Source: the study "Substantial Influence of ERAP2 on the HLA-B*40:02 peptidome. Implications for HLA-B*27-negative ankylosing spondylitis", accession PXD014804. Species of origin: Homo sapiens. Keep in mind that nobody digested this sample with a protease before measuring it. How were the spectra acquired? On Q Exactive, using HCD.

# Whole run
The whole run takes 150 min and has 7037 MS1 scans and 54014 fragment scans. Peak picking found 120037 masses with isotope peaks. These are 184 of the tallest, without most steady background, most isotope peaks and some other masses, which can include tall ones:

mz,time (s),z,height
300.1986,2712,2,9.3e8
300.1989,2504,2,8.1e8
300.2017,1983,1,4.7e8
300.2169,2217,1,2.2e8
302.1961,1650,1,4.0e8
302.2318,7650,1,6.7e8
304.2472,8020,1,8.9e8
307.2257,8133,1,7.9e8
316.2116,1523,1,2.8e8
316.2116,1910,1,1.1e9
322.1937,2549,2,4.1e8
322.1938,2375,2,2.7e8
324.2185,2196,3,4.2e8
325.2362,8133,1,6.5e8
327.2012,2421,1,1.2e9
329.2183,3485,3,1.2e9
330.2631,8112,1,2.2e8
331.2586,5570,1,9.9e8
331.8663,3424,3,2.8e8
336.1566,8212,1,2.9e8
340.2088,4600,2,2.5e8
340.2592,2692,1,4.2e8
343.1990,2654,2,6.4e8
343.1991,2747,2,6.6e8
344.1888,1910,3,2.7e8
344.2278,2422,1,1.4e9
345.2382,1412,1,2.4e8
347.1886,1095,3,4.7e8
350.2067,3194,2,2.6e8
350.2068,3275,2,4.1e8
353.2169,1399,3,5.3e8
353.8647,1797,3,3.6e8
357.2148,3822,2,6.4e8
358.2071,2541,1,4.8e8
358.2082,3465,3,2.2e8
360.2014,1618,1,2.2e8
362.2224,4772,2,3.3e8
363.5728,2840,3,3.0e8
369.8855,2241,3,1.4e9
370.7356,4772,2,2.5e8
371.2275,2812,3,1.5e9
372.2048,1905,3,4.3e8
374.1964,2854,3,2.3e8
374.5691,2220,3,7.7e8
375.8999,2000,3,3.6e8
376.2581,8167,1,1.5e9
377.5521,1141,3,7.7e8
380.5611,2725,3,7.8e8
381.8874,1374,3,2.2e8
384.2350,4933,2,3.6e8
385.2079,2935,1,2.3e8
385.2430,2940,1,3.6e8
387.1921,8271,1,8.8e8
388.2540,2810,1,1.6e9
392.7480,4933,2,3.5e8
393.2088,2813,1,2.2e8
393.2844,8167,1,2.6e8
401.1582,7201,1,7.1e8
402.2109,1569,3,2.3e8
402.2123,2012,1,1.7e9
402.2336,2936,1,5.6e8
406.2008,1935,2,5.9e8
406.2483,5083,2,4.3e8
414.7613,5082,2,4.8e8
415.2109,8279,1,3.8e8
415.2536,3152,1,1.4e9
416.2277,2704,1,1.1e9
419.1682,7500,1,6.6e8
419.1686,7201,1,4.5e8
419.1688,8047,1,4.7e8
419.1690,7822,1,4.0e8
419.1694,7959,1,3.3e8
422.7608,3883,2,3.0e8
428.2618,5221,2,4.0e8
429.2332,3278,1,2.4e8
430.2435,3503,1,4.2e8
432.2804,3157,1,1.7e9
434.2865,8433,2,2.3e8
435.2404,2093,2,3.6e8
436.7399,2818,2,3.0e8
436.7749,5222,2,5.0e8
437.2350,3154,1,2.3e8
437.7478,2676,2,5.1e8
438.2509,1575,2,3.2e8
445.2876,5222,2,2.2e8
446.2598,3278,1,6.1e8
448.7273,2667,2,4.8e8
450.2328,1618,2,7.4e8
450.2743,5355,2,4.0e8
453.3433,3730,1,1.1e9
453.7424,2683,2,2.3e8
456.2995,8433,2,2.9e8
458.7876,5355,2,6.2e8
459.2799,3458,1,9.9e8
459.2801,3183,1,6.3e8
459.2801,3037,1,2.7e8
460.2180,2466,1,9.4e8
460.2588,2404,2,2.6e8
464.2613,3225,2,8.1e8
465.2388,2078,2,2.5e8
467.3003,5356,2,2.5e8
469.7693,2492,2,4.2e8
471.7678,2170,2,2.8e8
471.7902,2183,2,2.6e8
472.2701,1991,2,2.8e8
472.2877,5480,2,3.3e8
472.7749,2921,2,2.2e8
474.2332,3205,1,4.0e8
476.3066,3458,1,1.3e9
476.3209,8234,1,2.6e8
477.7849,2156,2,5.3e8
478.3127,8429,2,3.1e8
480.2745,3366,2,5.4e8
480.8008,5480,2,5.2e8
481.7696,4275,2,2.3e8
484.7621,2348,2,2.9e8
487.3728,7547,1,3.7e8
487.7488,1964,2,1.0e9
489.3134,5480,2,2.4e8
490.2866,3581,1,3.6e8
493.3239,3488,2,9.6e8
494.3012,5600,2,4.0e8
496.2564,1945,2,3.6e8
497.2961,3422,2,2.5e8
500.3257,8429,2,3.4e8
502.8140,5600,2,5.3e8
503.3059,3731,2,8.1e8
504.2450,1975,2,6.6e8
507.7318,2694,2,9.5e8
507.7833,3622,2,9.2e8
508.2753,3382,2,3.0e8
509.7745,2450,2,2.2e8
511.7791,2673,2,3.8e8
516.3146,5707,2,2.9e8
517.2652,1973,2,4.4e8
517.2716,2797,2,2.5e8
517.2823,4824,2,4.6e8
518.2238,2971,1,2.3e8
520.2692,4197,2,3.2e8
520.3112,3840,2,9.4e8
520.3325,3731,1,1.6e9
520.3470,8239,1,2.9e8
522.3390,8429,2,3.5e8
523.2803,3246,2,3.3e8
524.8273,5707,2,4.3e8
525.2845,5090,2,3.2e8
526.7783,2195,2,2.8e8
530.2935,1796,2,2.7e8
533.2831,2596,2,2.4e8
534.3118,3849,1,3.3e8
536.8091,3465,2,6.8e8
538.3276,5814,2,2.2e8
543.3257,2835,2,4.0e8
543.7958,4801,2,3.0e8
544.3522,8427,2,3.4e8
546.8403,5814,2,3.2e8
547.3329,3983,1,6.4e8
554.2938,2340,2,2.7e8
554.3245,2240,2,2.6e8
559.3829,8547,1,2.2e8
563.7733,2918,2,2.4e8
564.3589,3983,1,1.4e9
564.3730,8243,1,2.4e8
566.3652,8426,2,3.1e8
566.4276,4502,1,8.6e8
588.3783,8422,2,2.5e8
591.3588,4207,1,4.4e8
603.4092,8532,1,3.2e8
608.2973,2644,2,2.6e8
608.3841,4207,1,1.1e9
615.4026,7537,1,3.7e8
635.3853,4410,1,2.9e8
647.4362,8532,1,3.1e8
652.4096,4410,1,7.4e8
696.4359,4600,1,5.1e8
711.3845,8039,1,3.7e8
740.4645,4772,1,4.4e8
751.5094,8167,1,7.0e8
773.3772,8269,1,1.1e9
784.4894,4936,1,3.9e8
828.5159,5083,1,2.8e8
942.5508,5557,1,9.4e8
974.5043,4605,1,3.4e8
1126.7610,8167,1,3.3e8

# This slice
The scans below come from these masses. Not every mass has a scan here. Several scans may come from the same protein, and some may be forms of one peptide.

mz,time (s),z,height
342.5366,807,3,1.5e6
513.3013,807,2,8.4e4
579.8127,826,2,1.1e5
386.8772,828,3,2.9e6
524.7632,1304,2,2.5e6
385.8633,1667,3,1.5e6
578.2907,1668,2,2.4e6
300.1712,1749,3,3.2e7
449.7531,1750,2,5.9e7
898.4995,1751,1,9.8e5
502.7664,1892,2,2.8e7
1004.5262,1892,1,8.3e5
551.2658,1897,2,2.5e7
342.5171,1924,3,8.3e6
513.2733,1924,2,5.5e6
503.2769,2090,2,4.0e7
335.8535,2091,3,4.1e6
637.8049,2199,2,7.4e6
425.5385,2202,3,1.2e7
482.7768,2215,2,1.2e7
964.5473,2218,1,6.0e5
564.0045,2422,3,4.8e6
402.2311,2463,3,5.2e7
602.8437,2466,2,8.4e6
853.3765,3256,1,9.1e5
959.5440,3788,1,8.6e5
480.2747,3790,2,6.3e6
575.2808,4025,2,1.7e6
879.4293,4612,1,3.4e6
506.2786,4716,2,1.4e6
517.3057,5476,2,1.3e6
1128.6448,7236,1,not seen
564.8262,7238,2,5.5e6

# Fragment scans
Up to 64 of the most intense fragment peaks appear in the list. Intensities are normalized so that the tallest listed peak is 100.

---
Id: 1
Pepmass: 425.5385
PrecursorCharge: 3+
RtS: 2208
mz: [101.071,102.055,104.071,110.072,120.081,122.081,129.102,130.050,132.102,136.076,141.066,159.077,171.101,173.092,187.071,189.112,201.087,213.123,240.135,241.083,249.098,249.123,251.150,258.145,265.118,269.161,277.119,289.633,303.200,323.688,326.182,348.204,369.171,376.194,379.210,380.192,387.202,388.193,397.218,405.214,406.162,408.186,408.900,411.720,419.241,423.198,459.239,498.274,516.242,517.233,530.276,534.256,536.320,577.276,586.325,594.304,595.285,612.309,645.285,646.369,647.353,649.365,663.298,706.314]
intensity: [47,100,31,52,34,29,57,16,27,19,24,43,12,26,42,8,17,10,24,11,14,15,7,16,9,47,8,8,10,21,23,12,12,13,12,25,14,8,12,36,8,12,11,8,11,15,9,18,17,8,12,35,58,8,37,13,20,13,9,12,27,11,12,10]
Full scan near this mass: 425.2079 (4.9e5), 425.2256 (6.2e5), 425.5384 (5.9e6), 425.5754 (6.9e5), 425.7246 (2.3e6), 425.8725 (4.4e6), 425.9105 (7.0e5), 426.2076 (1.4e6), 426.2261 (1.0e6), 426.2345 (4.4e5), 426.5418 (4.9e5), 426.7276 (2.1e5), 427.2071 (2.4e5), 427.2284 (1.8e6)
Assignment: KEFEENTQHL
Probability: 99%
Assigned peaks: 101.071: Q immonium | 102.055: E immonium | 110.072: H immonium | 120.081: F immonium | 132.102: y1+ | 240.135: b2-H2O+ | 251.150: y2-H2O+ | 258.145: b2+ | 269.161: y2+ | 379.210: y3-H2O+ | 380.192: y3-NH3+ | 387.202: b3-H2O+ | 397.218: y3+ | 405.214: b3+ | 406.162: internal-EFE | 516.242: b4-H2O+ | 517.233: b4-NH3+ | 534.256: b4+ | 594.304: y5-H2O+ | 595.285: y5-NH3+ | 612.309: y5+ | 645.285: b5-H2O+ | 663.298: b5+

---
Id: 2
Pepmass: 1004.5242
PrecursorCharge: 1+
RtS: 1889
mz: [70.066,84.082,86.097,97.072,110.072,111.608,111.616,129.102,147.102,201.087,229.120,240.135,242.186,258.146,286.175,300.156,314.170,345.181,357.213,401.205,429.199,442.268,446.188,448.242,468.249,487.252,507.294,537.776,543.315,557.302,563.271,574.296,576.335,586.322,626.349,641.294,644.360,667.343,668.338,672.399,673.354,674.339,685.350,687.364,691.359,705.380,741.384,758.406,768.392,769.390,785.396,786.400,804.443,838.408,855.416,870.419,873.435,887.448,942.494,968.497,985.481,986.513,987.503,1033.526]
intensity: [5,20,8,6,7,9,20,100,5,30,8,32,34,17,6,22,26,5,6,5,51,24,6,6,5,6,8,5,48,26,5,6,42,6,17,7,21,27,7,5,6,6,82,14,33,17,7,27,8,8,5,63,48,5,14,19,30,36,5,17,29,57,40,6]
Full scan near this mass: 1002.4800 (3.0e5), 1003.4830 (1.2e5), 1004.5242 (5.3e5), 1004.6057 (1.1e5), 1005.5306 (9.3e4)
Assignment: AEVEKQTSL
Probability: 99%
Assigned peaks: 84.082: K-NH3 immonium | 86.097: L/I immonium | 201.087: b2+ | 229.120: internal-EV | 240.135: internal-EK-H2O | 258.146: internal-EK | 300.156: b3+ | 357.213: internal-VEK | 401.205: a4+ | 429.199: b4+ | 448.242: y4+ | 487.252: internal-EKQT | 576.335: y5+ | 667.343: b6-H2O+ | 685.350: b6+ | 687.364: y6-H2O+ | 705.380: y6+ | 758.406: a7+ | 768.392: b7-H2O+ | 786.400: b7+ | 804.443: y7+ | 855.416: b8-H2O+ | 873.435: b8+ | 986.513: p-H2O+ | 987.503: p-NH3+

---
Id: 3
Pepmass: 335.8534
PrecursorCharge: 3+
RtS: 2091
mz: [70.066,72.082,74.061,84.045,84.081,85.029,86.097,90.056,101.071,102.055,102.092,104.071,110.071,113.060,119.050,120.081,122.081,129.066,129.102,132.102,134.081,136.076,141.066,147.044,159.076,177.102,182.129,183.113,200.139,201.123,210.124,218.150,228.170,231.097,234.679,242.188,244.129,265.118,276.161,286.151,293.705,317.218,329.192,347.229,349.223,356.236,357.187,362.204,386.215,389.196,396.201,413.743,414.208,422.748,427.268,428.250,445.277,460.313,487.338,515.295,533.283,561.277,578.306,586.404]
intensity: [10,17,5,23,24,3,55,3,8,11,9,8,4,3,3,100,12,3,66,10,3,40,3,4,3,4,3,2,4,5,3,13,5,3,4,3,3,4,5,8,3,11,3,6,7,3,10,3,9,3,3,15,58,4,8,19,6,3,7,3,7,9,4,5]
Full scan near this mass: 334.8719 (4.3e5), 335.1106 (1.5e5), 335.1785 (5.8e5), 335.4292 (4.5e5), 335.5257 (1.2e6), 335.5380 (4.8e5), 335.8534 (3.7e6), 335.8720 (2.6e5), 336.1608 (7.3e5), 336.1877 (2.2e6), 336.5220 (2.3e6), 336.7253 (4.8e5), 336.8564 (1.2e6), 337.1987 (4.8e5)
Assignment: REAGFQVKA
Probability: 99%
Assigned peaks: 72.082: V immonium | 84.045: E-H2O immonium | 84.081: K-NH3 immonium | 90.056: y1+ | 101.071: Q immonium | 102.055: E immonium | 120.081: F immonium | 200.139: y2-H2O+ | 201.123: y2-NH3+ | 218.150: y2+ | 286.151: b2+ | 317.218: y3+ | 329.192: a3+ | 357.187: b3+ | 386.215: a4+ | 396.201: b4-H2O+ | 414.208: b4+ | 427.268: y4-H2O+ | 428.250: y4-NH3+ | 445.277: y4+ | 533.283: a5+ | 561.277: b5+

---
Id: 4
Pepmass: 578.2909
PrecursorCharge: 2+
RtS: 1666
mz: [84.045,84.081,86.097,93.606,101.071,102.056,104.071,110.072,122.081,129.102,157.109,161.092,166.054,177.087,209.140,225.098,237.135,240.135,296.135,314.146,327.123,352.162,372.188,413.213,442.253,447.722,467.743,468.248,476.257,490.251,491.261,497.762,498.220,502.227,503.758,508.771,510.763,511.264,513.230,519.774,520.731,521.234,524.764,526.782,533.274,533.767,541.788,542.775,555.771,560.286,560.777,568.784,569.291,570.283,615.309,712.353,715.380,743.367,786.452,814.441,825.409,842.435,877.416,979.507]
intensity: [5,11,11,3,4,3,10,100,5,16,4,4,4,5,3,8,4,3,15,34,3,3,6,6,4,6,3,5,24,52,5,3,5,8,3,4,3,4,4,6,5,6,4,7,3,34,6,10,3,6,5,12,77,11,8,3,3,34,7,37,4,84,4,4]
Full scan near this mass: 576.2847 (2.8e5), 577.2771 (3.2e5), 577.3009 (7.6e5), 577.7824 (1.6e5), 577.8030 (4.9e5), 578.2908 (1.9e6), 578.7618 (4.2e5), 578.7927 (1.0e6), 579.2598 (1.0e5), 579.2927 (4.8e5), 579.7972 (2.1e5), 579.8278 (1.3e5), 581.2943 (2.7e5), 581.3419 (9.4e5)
Assignment: RESELQVHSA
Probability: 99%
Assigned peaks: 84.045: E-H2O immonium | 86.097: L/I immonium | 101.071: Q immonium | 102.056: E immonium | 110.072: H immonium | 177.087: y2+ | 209.140: internal-VH-CO | 225.098: internal-HS | 237.135: internal-VH | 296.135: y3-H2O+ | 314.146: y3+ | 372.188: b6++ | 413.213: y4+ | 490.251: b8++ | 502.227: b4+ | 524.764: b9-H2O++ | 533.767: b9++ | 569.291: p-H2O++ | 615.309: b5+ | 743.367: b6+ | 814.441: a7+ | 825.409: b7-NH3+ | 842.435: b7+

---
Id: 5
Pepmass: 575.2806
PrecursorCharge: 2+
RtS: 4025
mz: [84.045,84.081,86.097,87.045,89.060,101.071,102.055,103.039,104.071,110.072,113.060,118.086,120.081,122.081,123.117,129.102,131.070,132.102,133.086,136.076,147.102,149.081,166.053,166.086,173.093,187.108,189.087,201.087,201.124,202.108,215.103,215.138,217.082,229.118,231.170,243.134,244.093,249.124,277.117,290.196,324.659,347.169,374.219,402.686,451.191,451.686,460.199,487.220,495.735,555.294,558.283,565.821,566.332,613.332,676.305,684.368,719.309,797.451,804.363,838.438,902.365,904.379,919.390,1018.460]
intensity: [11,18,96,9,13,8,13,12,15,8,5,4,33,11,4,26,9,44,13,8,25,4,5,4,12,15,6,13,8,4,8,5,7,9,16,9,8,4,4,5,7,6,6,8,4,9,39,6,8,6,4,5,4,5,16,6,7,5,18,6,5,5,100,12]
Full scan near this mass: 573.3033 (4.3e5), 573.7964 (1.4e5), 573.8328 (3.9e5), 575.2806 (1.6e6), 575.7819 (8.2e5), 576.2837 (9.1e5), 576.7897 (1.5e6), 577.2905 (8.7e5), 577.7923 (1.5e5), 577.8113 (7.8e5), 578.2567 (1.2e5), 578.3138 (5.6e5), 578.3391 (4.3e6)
Assignment: AERDGFQDVL
Probability: 99%
Assigned peaks: 84.045: E-H2O immonium | 86.097: L/I immonium | 101.071: Q immonium | 102.055: E immonium | 120.081: F immonium | 132.102: y1+ | 173.093: a2+ | 187.108: internal-DV-CO | 201.087: b2+ | 215.103: internal-DV | 231.170: y2+ | 244.093: internal-QD | 402.686: b7++ | 451.191: b8-H2O++ | 451.686: b8-NH3++ | 460.199: b8++ | 676.305: b6+ | 804.363: b7+ | 902.365: b8-NH3+ | 919.390: b8+ | 1018.460: b9+

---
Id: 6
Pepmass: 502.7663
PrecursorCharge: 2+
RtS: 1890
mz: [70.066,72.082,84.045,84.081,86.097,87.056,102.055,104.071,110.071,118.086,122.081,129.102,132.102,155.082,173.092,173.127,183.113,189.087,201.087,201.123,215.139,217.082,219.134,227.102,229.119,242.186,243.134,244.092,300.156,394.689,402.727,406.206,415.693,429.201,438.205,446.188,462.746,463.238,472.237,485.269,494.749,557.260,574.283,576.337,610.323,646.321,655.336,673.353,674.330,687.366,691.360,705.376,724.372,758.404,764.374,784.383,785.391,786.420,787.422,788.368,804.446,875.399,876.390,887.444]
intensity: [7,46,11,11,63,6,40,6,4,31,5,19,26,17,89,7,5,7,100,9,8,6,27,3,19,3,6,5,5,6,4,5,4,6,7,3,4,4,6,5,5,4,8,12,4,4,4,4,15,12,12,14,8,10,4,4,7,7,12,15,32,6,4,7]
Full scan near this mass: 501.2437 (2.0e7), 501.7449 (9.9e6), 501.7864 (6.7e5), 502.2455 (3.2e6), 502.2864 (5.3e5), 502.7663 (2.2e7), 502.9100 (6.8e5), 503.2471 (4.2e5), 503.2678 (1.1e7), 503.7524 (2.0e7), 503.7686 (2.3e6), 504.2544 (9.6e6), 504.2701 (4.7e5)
The same neutral mass as scan 2, in a different charge state and at about the same time. Shared peaks include scan 2's b2+, b3+, b4+, y5+, y6+ and y7+.
Assignment: AEVEKQTSL
Probability: 99%
Assigned peaks: 72.082: V immonium | 84.045: E-H2O immonium | 84.081: K-NH3 immonium | 86.097: L/I immonium | 102.055: E immonium | 132.102: y1+ | 173.092: a2+ | 189.087: internal-TS | 201.087: b2+ | 201.123: y2-H2O+ | 219.134: y2+ | 229.119: internal-EV | 300.156: b3+ | 402.727: y7++ | 429.201: b4+ | 485.269: internal-VEKQ | 576.337: y5+ | 687.366: y6-H2O+ | 705.376: y6+ | 787.422: y7-NH3+ | 804.446: y7+

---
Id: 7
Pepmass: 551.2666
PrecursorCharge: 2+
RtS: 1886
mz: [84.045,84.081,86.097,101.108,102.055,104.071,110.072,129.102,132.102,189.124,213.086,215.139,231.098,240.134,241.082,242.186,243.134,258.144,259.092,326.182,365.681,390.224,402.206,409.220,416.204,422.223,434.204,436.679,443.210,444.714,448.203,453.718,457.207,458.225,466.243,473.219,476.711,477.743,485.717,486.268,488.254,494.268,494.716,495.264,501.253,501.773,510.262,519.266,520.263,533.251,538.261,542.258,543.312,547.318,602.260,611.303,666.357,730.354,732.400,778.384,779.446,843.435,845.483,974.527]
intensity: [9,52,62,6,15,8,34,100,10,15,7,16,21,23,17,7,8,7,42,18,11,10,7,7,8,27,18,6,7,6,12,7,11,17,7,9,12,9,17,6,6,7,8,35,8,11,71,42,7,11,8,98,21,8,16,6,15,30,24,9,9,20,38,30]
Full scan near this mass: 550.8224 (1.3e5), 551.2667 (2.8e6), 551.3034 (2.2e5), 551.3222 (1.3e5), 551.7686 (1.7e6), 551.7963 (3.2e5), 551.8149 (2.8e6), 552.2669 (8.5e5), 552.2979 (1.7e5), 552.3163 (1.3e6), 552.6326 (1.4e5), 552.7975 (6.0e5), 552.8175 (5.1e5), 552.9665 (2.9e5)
Assignment: EEIKEM[Oxidation]HGL
Probability: 99%
Assigned peaks: 84.045: E-H2O immonium | 84.081: K-NH3 immonium | 86.097: L/I immonium | 101.108: K immonium | 102.055: a1+ | 110.072: H immonium | 132.102: y1+ | 189.124: y2+ | 215.139: internal-EI-CO | 231.098: a2+ | 241.082: b2-H2O+ | 242.186: internal-IK | 243.134: internal-EI | 259.092: b2+ | 326.182: y3+ | 365.681: y6++ | 390.224: y7-CH4SO++ | 409.220: y4-CH4SO+ | 422.223: y7++ | 448.203: b7-H2O++ | 457.207: b7++ | 473.219: y4+ | 476.711: b8-H2O++ | 477.743: y8-H2O++ | 485.717: b8++ | 519.266: p-CH4SO++ | 538.261: y5-CH4SO+ | 542.258: p-H2O++ | 602.260: y5+ | 611.303: b5-H2O+ | 666.357: y6-CH4SO+ | 730.354: y6+ | 843.435: y7+
Probably mixed in: KELGQTGTRL, 2+, precursor 551.81. Ions: 258.144: b2+ | 547.318: y5+ | 732.400: y7+ | 845.483: y8+ | 974.527: y9+

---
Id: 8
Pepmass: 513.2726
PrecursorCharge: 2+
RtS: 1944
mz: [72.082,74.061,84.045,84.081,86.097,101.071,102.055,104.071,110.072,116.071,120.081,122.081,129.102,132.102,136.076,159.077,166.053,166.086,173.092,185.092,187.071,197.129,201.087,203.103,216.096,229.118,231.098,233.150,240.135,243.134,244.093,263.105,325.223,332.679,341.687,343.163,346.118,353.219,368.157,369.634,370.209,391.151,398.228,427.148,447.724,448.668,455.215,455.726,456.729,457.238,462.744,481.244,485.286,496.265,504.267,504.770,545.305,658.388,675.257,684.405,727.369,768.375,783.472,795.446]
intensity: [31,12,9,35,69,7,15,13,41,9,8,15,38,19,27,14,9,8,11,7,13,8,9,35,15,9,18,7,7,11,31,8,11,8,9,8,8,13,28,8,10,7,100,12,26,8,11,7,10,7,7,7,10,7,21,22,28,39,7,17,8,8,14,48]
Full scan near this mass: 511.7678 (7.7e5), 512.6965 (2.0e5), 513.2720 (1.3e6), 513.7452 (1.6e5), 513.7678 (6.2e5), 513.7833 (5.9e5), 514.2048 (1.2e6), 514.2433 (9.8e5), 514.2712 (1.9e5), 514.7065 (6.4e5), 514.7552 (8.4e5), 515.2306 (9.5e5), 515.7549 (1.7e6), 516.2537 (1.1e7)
Assignment: TEHIRQEL
Probability: 99%
Assigned peaks: 74.061: a1+ | 84.045: E-H2O immonium | 86.097: L/I immonium | 101.071: Q immonium | 102.055: E immonium | 110.072: H immonium | 132.102: y1+ | 203.103: a2+ | 231.098: b2+ | 243.134: y2-H2O+ | 368.157: b3+ | 398.228: y6++ | 447.724: b7++ | 462.744: y7++ | 481.244: b4+ | 504.267: p-H2O++ | 504.770: p-H2O++ M+1 | 545.305: y4+ | 658.388: y5+ | 795.446: y6+

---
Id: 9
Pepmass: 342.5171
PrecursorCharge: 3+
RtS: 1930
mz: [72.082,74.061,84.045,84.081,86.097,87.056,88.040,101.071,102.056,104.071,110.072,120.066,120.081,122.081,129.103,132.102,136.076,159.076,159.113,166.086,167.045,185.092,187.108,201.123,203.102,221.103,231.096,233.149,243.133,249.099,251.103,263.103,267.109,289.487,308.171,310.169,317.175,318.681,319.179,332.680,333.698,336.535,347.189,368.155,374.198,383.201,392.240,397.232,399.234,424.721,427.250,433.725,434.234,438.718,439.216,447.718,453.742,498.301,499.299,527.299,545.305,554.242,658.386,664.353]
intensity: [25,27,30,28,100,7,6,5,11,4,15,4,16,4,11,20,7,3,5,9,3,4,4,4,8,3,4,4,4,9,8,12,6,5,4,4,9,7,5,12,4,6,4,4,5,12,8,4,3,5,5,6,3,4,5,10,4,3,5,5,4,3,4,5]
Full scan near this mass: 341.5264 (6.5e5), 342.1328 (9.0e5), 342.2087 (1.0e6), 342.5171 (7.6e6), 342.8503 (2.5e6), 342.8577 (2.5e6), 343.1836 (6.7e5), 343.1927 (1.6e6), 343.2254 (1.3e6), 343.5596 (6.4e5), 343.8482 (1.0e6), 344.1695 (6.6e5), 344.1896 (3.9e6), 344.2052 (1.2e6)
The same neutral mass as scan 8, at another charge and at about the same time. The peaks in common include scan 8's b2+, b3+, b7++, y1+, y4+ and y5+.
Assignment: TEHIRQEL
Probability: 99%
Assigned peaks: 74.061: a1+ | 84.045: E-H2O immonium | 86.097: L/I immonium | 101.071: Q immonium | 102.056: E immonium | 110.072: H immonium | 132.102: y1+ | 203.102: a2+ | 231.096: b2+ | 243.133: y2-H2O+ | 249.099: internal-EH-H2O | 267.109: internal-EH | 310.169: b5-H2O++ | 319.179: b5++ | 368.155: b3+ | 374.198: b6-H2O++ | 383.201: b6++ | 438.718: b7-H2O++ | 439.216: b7-NH3++ | 447.718: b7++ | 453.742: y7-H2O++ | 527.299: y4-H2O+ | 545.305: y4+ | 658.386: y5+

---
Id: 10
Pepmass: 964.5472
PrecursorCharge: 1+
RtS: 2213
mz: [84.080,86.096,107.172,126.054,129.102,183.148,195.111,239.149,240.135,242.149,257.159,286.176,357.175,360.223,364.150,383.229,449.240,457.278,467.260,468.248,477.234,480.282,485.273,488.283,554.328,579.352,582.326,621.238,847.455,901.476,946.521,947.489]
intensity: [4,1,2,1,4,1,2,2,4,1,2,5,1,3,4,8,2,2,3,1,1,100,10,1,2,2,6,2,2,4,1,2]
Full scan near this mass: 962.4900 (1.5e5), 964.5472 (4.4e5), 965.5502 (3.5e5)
Assignment: KEQVPPPAV
Probability: 98%
Assigned peaks: 84.080: K-NH3 immonium | 286.176: y3+ | 357.175: internal-EQV | 383.229: y4+ | 457.278: a4+ | 467.260: b4-H2O+ | 468.248: b4-NH3+ | 480.282: y5+ | 485.273: b4+ | 554.328: a5+ | 579.352: y6+ | 582.326: b5+

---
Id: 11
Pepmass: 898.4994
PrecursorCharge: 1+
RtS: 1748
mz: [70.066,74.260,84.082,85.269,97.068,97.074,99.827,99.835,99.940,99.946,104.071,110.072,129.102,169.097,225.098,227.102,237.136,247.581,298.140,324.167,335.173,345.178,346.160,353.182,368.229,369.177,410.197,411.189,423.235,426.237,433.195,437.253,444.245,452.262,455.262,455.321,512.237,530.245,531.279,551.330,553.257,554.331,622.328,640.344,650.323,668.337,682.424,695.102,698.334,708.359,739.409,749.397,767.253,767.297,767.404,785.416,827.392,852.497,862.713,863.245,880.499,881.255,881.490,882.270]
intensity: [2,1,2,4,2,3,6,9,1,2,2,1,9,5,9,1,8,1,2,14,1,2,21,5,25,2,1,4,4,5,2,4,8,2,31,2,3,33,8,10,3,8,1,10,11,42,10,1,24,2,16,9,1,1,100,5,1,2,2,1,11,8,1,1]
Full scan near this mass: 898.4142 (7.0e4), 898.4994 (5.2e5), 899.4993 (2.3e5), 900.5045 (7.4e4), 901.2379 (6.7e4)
Assignment: SEKVSHVL
Probability: 99%
Assigned peaks: 84.082: K-NH3 immonium | 110.072: H immonium | 225.098: internal-SH | 237.136: internal-HV | 324.167: internal-VSH | 345.178: b3+ | 368.229: y3+ | 423.235: internal-VSHV | 426.237: b4-H2O+ | 437.253: y4-H2O+ | 444.245: b4+ | 452.262: internal-KVSH | 455.262: y4+ | 531.279: b5+ | 554.331: y5+ | 640.344: a6+ | 650.323: b6-H2O+ | 668.337: b6+ | 682.424: y6+ | 739.409: a7+ | 749.397: b7-H2O+ | 767.404: b7+ | 880.499: p-H2O+

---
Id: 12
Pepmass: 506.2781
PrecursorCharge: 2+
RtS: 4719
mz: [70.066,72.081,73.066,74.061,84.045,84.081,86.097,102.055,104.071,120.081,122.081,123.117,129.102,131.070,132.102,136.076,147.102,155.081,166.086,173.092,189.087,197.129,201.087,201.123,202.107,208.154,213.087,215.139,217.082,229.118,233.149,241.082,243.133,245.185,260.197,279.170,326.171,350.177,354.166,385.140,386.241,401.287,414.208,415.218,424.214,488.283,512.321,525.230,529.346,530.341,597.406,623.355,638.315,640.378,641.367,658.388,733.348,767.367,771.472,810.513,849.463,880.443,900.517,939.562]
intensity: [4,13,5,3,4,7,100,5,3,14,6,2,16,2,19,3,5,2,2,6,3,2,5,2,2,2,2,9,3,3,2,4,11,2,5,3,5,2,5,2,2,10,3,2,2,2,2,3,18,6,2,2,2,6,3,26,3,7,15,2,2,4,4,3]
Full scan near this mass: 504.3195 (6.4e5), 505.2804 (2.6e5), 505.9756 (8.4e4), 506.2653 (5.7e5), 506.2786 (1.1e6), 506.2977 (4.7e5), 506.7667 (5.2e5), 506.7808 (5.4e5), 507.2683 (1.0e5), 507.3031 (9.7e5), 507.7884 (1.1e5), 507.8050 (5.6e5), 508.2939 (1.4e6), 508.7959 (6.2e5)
Assignment: [Gln->pyro-Glu]-QEIEQRLL
Probability: 80%
Runners-up: [Gln->pyro-Glu]-QELEQRLL - 15%
Assigned peaks under the best match: 84.045: a1+ | 86.097: L/I immonium | 102.055: E immonium | 132.102: y1+ | 213.087: a2+ | 215.139: internal-EI-CO | 241.082: b2+ | 243.133: internal-EI | 245.185: y2+ | 326.171: a3+ | 354.166: b3+ | 386.241: y6++ | 401.287: y3+ | 414.208: internal-EQR | 512.321: y4-NH3+ | 529.346: y4+ | 640.378: y5-H2O+ | 641.367: y5-NH3+ | 658.388: y5+ | 767.367: b6+ | 771.472: y6+ | 900.517: y7+

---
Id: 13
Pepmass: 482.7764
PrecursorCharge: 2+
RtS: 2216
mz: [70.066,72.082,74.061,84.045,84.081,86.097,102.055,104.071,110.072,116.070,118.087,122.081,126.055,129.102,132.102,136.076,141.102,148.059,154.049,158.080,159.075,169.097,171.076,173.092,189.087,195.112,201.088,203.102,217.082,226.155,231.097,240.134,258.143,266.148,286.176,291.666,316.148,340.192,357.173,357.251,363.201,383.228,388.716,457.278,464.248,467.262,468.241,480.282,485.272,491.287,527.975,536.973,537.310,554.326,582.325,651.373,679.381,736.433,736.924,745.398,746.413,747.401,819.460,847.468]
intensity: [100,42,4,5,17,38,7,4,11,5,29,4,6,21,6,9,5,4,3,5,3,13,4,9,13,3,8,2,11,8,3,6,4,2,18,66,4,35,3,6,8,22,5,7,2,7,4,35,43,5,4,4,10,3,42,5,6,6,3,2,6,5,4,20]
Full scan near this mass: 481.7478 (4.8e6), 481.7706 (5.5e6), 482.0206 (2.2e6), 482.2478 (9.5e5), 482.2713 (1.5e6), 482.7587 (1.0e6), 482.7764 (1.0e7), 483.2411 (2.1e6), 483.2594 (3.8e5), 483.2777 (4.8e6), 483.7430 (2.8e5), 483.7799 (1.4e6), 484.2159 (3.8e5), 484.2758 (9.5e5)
The same neutral mass as scan 10, at another charge and at about the same time. Recurring here: scan 10's b4+, b5+, y3+, y4+ and y5+.
Assignment: KEQVPPPAV
Probability: 99%
Assigned peaks: 70.066: P immonium | 72.082: V immonium | 84.045: E-H2O immonium | 84.081: K-NH3 immonium | 102.055: E immonium | 118.087: y1+ | 141.102: internal-PA-CO | 169.097: internal-PA | 195.112: internal-PP | 240.134: b2-H2O+ | 258.143: b2+ | 266.148: internal-PPA | 286.176: y3+ | 291.666: b5++ | 340.192: b6++ | 363.201: internal-PPPA | 383.228: y4+ | 388.716: b7++ | 457.278: a4+ | 467.262: b4-H2O+ | 468.241: b4-NH3+ | 480.282: y5+ | 485.272: b4+ | 554.326: a5+ | 582.325: b5+ | 679.381: b6+ | 847.468: b8+

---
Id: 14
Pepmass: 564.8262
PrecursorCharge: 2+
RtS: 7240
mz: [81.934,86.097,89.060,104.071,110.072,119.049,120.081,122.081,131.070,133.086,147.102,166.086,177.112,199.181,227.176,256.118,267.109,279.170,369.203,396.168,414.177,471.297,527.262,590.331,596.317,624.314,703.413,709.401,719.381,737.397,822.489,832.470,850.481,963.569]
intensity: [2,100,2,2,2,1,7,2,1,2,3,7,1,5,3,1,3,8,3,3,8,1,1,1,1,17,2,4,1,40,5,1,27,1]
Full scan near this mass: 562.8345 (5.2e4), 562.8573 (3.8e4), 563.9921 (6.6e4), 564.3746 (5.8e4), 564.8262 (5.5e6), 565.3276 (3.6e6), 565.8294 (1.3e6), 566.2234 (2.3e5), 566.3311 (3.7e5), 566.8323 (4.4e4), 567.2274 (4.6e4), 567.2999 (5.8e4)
Assignment: HEFPLILIF
Probability: 99%
Assigned peaks: 86.097: L/I immonium | 110.072: H immonium | 120.081: F immonium | 166.086: y1+ | 199.181: internal-LI-CO | 227.176: internal-LI | 256.118: b4++ | 267.109: b2+ | 279.170: y2+ | 369.203: b6++ | 396.168: b3-H2O+ | 414.177: b3+ | 471.297: internal-FPLI | 596.317: a5+ | 624.314: b5+ | 709.401: a6+ | 719.381: b6-H2O+ | 737.397: b6+ | 822.489: a7+ | 832.470: b7-H2O+ | 850.481: b7+ | 963.569: b8+

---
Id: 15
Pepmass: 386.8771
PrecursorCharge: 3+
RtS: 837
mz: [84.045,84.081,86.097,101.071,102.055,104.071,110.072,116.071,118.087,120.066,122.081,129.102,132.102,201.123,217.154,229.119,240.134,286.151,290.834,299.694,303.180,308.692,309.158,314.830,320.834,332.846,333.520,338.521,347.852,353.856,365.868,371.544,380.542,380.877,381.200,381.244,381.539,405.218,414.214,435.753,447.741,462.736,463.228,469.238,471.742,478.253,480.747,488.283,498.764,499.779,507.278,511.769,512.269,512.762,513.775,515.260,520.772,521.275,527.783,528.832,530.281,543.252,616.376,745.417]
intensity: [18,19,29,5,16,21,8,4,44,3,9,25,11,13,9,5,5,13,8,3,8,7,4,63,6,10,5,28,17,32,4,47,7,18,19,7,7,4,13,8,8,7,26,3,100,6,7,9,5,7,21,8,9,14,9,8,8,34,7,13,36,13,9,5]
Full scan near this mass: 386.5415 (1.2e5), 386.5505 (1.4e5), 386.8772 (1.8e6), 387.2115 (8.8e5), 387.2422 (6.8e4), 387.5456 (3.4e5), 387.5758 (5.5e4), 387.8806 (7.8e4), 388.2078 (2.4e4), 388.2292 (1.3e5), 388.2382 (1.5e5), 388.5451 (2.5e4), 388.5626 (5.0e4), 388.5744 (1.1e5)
Assignment: REQEKRDVV
Probability: 90%
Assigned peaks: 84.045: E-H2O immonium | 84.081: K-NH3 immonium | 101.071: Q immonium | 102.055: E immonium | 118.087: y1+ | 217.154: y2+ | 286.151: b2+ | 308.692: y5++ | 380.877: p-H2O+++ | 381.200: p-NH3+++ | 405.218: b6-H2O++ | 414.214: b3+ | 462.736: b7-H2O++ | 463.228: b7-NH3++ | 471.742: b7++ | 488.283: y4+ | 512.269: b8-H2O++ | 512.762: b8-NH3++ | 515.260: a4+ | 521.275: b8++ | 543.252: b4+ | 616.376: y5+ | 745.417: y6+

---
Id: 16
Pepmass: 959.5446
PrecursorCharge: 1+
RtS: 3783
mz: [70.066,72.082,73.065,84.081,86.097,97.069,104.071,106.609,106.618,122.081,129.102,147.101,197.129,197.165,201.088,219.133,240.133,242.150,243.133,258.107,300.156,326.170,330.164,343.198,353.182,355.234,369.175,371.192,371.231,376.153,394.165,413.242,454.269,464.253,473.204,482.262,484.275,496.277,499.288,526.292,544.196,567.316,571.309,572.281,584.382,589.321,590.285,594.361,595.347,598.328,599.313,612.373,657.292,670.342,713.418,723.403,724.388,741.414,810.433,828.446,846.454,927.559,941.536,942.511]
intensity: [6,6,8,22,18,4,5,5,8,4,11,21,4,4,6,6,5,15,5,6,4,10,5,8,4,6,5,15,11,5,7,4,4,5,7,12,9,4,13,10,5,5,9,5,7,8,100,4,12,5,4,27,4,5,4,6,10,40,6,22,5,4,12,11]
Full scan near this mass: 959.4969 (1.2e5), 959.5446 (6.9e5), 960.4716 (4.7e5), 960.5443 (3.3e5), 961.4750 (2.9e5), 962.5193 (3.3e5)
Assignment: KEIQLESL
Probability: 99%
Assigned peaks: 84.081: K-NH3 immonium | 86.097: L/I immonium | 219.133: y2+ | 330.164: y3-H2O+ | 353.182: internal-EIQ-H2O | 355.234: internal-IQL | 371.192: internal-EIQ | 371.231: b3+ | 482.262: b4-NH3+ | 484.275: internal-EIQL | 499.288: b4+ | 571.309: y5-H2O+ | 589.321: y5+ | 594.361: b5-H2O+ | 595.347: b5-NH3+ | 612.373: b5+ | 713.418: a6+ | 723.403: b6-H2O+ | 724.388: b6-NH3+ | 741.414: b6+ | 810.433: b7-H2O+ | 828.446: b7+ | 941.536: p-H2O+ | 942.511: p-NH3+

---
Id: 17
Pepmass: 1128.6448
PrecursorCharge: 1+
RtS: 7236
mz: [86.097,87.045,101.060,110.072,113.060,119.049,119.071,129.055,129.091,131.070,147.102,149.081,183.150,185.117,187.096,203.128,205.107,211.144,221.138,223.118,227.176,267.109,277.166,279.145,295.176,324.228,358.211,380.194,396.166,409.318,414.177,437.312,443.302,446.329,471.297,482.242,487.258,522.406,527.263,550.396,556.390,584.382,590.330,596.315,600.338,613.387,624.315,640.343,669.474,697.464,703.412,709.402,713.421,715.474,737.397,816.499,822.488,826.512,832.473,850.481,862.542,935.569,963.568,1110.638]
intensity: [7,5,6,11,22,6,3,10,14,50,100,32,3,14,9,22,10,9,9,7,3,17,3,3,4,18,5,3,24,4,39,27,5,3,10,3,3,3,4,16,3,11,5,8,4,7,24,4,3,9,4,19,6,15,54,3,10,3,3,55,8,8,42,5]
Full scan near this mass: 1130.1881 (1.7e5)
The same neutral mass as scan 14, in a different charge state and at about the same time. The peaks in common include that scan's b2+, b3+, b5+, b6+, b7+ and b8+.
Assignment: HEFPLILIF
Probability: 99%
Assigned peaks: 86.097: L/I immonium | 110.072: H immonium | 267.109: b2+ | 324.228: internal-PLI | 358.211: internal-FPL | 414.177: b3+ | 437.312: internal-PLIL | 471.297: internal-FPLI | 487.258: internal-EFPL | 550.396: internal-PLILI | 596.315: a5+ | 624.315: b5+ | 709.402: a6+ | 715.474: y6+ | 737.397: b6+ | 822.488: a7+ | 832.473: b7-H2O+ | 850.481: b7+ | 862.542: y7+ | 935.569: a8+ | 963.568: b8+ | 1110.638: p-H2O+

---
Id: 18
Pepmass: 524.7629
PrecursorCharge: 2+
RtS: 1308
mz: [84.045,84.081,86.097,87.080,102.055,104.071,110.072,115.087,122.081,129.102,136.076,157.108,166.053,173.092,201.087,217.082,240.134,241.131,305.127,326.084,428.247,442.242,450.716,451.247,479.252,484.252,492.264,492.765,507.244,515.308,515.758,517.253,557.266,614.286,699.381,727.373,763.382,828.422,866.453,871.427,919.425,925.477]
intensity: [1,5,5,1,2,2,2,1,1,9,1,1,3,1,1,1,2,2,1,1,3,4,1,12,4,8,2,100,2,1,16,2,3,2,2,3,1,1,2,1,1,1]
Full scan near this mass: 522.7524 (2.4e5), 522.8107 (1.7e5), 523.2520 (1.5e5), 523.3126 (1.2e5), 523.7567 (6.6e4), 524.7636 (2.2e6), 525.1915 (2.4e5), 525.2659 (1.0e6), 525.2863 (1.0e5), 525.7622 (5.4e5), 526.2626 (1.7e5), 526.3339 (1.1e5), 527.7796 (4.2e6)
Assignment: REAAEGLRM[Oxidation]
Probability: 99%
Assigned peaks: 84.045: E-H2O immonium | 86.097: L/I immonium | 102.055: E immonium | 166.053: y1+ | 305.127: y2-NH3+ | 442.242: b8++ | 492.264: y4+ | 492.765: p-CH4SO++ | 515.758: p-H2O++ | 557.266: b5+ | 614.286: b6+ | 699.381: a7+ | 727.373: b7+ | 763.382: y7+ | 828.422: y8-CH4SO+ | 866.453: b8-NH3+

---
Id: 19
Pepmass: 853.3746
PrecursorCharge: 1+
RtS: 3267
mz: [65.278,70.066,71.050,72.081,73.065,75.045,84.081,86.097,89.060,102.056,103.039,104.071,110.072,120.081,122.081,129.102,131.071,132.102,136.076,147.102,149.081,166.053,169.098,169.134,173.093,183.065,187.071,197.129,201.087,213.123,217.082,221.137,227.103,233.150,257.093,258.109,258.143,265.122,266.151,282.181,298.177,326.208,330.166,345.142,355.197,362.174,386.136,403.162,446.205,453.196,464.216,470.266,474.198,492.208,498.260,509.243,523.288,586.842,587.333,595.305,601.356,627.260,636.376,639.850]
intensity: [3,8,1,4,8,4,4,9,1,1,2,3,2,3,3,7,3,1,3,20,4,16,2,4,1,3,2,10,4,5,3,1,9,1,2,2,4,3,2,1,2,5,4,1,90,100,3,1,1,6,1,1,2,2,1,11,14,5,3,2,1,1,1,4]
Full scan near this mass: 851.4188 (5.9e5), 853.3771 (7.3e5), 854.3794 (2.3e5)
Assignment: GEASFPVM[Oxidation]
Probability: 99%
Assigned peaks: 70.066: P immonium | 72.081: V immonium | 102.056: E immonium | 120.081: F immonium | 166.053: y1+ | 187.071: b2+ | 258.109: b3+ | 265.122: y2+ | 298.177: y3-CH4SO+ | 345.142: b4+ | 362.174: y3+ | 464.216: a5+ | 474.198: b5-H2O+ | 492.208: b5+ | 509.243: y4+

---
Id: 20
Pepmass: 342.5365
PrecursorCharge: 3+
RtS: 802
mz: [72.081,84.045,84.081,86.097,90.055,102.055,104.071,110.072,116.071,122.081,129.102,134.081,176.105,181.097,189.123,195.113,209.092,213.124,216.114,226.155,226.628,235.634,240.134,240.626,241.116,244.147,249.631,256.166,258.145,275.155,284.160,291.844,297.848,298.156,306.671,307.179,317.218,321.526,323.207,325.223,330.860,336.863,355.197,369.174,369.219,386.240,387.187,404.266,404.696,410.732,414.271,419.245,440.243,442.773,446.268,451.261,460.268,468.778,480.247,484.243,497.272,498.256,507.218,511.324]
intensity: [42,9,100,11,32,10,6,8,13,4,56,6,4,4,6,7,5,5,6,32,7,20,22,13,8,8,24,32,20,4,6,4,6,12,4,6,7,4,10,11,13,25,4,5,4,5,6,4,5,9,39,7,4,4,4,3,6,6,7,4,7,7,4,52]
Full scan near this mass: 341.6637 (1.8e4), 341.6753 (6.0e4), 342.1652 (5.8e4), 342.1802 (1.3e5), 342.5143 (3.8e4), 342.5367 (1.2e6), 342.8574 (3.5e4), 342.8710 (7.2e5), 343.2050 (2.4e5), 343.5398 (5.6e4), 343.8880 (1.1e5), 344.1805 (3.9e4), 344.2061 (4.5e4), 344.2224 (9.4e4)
Assignment: KEKEPPKVA
Probability: 99%
Assigned peaks: 72.081: V immonium | 84.045: E-H2O immonium | 84.081: K-NH3 immonium | 90.055: y1+ | 102.055: E immonium | 189.123: y2+ | 195.113: internal-PP | 226.155: internal-PK | 240.134: b2-H2O+ | 241.116: b2-NH3+ | 249.631: b4-NH3++ | 256.166: y5++ | 258.145: b2+ | 298.156: b5-NH3++ | 306.671: b5++ | 317.218: y3+ | 323.207: internal-PPK | 325.223: internal-PKV | 336.863: p-NH3+++ | 355.197: b6++ | 386.240: b3+ | 387.187: internal-EKE | 410.732: b7-NH3++ | 414.271: y4+ | 419.245: b7++ | 460.268: b8-NH3++ | 468.778: b8++ | 484.243: internal-EKEP | 497.272: b4-H2O+ | 498.256: b4-NH3+ | 511.324: y5+

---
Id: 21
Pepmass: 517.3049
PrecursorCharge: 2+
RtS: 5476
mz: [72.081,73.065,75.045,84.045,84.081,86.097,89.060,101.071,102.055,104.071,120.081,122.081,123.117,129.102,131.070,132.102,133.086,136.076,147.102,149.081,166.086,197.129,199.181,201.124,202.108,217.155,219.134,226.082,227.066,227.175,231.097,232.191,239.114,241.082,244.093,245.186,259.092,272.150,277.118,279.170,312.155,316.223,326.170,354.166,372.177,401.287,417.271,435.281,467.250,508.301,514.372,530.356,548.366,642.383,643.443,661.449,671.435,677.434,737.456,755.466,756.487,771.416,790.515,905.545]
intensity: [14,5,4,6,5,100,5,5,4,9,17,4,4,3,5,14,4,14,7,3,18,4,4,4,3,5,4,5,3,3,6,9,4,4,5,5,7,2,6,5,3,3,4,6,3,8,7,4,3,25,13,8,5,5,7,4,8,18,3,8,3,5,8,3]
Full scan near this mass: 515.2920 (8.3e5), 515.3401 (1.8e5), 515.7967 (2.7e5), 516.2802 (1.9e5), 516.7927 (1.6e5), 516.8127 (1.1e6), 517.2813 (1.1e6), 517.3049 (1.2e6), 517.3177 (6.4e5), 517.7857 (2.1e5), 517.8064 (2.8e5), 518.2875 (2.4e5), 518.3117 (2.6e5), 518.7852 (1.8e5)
Assignment: QDIYLRLL
Probability: 85%
Runners-up: QDIYRLLL - 10%
Assigned peaks under the best match: 84.045: Q-NH3 immonium | 86.097: L/I immonium | 101.071: a1+ | 132.102: y1+ | 136.076: Y immonium | 226.082: b2-H2O+ | 227.066: b2-NH3+ | 227.175: y2-H2O+ | 244.093: b2+ | 245.186: y2+ | 401.287: y3+ | 508.301: p-H2O++ | 514.372: y4+ | 677.434: y5+ | 771.416: b6-H2O+ | 790.515: y6+ | 905.545: y7+

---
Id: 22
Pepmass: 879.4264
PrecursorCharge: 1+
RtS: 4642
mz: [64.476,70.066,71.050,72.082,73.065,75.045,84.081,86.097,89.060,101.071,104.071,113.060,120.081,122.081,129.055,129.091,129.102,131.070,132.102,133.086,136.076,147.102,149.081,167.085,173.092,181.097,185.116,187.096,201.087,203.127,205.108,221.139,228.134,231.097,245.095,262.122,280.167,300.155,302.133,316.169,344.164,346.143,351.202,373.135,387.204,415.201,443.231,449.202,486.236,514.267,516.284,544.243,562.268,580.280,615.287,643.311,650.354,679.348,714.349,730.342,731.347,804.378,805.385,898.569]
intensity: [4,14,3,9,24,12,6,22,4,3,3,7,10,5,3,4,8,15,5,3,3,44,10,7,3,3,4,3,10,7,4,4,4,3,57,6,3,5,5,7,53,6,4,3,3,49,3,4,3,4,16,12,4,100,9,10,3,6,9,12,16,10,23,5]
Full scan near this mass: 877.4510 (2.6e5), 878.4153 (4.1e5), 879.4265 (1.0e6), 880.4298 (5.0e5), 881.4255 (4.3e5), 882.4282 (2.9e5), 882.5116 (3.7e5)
Assignment: AEVPM[Oxidation]VAF
Probability: 99%
Assigned peaks: 70.066: P immonium | 72.082: V immonium | 120.081: F immonium | 173.092: a2+ | 201.087: b2+ | 300.155: b3+ | 344.164: internal-VPM[Oxidation] | 415.201: internal-PM[Oxidation]VA | 443.231: internal-VPM[Oxidation]V | 516.284: y5-CH4SO+ | 544.243: b5+ | 580.280: y5+ | 643.311: b6+ | 650.354: b7-CH4SO+ | 679.348: y6+ | 714.349: b7+

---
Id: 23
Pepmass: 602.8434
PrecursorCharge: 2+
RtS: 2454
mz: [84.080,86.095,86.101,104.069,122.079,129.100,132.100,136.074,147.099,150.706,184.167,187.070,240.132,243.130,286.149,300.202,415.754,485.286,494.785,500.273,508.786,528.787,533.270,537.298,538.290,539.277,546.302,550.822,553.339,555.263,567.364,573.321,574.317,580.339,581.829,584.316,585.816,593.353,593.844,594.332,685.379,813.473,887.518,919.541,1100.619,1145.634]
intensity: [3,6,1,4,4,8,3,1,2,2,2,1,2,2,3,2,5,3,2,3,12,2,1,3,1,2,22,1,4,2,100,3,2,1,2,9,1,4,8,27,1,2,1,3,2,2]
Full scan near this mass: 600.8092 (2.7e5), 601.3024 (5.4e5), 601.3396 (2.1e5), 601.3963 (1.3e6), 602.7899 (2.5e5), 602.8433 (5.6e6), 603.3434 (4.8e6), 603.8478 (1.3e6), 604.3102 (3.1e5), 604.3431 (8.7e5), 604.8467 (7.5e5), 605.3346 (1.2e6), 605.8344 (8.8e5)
Assignment: RERFLKGEGL
Probability: 99%
Assigned peaks: 84.080: K-NH3 immonium | 86.095: L/I immonium | 132.100: y1+ | 286.149: b2+ | 415.754: b6++ | 500.273: b8-NH3++ | 508.786: b8++ | 528.787: b9-NH3++ | 537.298: b9++ | 546.302: internal-ERFL | 593.844: p-H2O++ | 594.332: p-NH3++ | 685.379: b5-NH3+ | 813.473: b6-NH3+ | 887.518: b7+ | 919.541: y8+

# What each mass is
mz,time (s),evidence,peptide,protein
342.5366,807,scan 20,KEKEPPKVA,PPP2R5D
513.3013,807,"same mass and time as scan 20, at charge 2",KEKEPPKVA,PPP2R5D
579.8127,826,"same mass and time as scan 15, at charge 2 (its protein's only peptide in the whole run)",REQEKRDVV,WASF2 (rests on one peptide)
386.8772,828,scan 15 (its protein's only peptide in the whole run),REQEKRDVV,WASF2 (rests on one peptide)
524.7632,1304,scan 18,REAAEGLRM[Oxidation],TLN1
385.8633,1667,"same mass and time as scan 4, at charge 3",RESELQVHSA,CEP85
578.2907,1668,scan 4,RESELQVHSA,CEP85
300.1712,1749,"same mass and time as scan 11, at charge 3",SEKVSHVL,TLN1
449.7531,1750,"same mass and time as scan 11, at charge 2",SEKVSHVL,TLN1
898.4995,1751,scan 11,SEKVSHVL,TLN1
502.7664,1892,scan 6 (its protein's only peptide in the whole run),AEVEKQTSL,CLPX (rests on one peptide)
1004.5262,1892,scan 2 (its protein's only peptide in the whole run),AEVEKQTSL,CLPX (rests on one peptide)
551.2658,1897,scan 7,EEIKEM[Oxidation]HGL,BOLA3
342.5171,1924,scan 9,TEHIRQEL,TLN1
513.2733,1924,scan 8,TEHIRQEL,TLN1
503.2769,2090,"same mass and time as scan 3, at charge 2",REAGFQVKA,FCRLA
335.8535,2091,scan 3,REAGFQVKA,FCRLA
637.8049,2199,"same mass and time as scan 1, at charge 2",KEFEENTQHL,TMEM131L
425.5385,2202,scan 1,KEFEENTQHL,TMEM131L
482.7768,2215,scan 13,KEQVPPPAV,TMEM214
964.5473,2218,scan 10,KEQVPPPAV,TMEM214
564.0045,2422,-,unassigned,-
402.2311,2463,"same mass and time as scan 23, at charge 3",RERFLKGEGL,CTNNBL1
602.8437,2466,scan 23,RERFLKGEGL,CTNNBL1
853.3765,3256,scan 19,GEASFPVM[Oxidation],TCAF1
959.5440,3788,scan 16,KEIQLESL,CEP85
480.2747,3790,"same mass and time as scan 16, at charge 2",KEIQLESL,CEP85
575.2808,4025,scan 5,AERDGFQDVL,PNPLA6
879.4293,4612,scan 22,AEVPM[Oxidation]VAF,PNPLA6
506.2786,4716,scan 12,[Gln->pyro-Glu]-QEIEQRLL (I or L uncertain),GATAD2A (or a close relative)
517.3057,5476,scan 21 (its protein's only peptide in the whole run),QDIYLRLL,RPL18 (rests on one peptide)
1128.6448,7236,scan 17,HEFPLILIF,ORC3
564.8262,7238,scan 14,HEFPLILIF,ORC3

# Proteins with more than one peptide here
- Scans 4 and 16: 2 peptides of Centrosomal protein of 85 kDa (CEP85, Q6P2H3). These scans cover residues 359-368 and 530-537 of its 762 residues.
- Scans 5 and 22: 2 peptides of Patatin-like phospholipase domain-containing protein 6 (PNPLA6, Q8IY17). These scans cover residues 27-36 and 792-799 of its 1375 residues.
- Scans 8, 9, 11 and 18: 3 peptides of Talin-1 (TLN1, Q9Y490). These scans cover residues 891-899, 1958-1965 and 2150-2157 of its 2541 residues.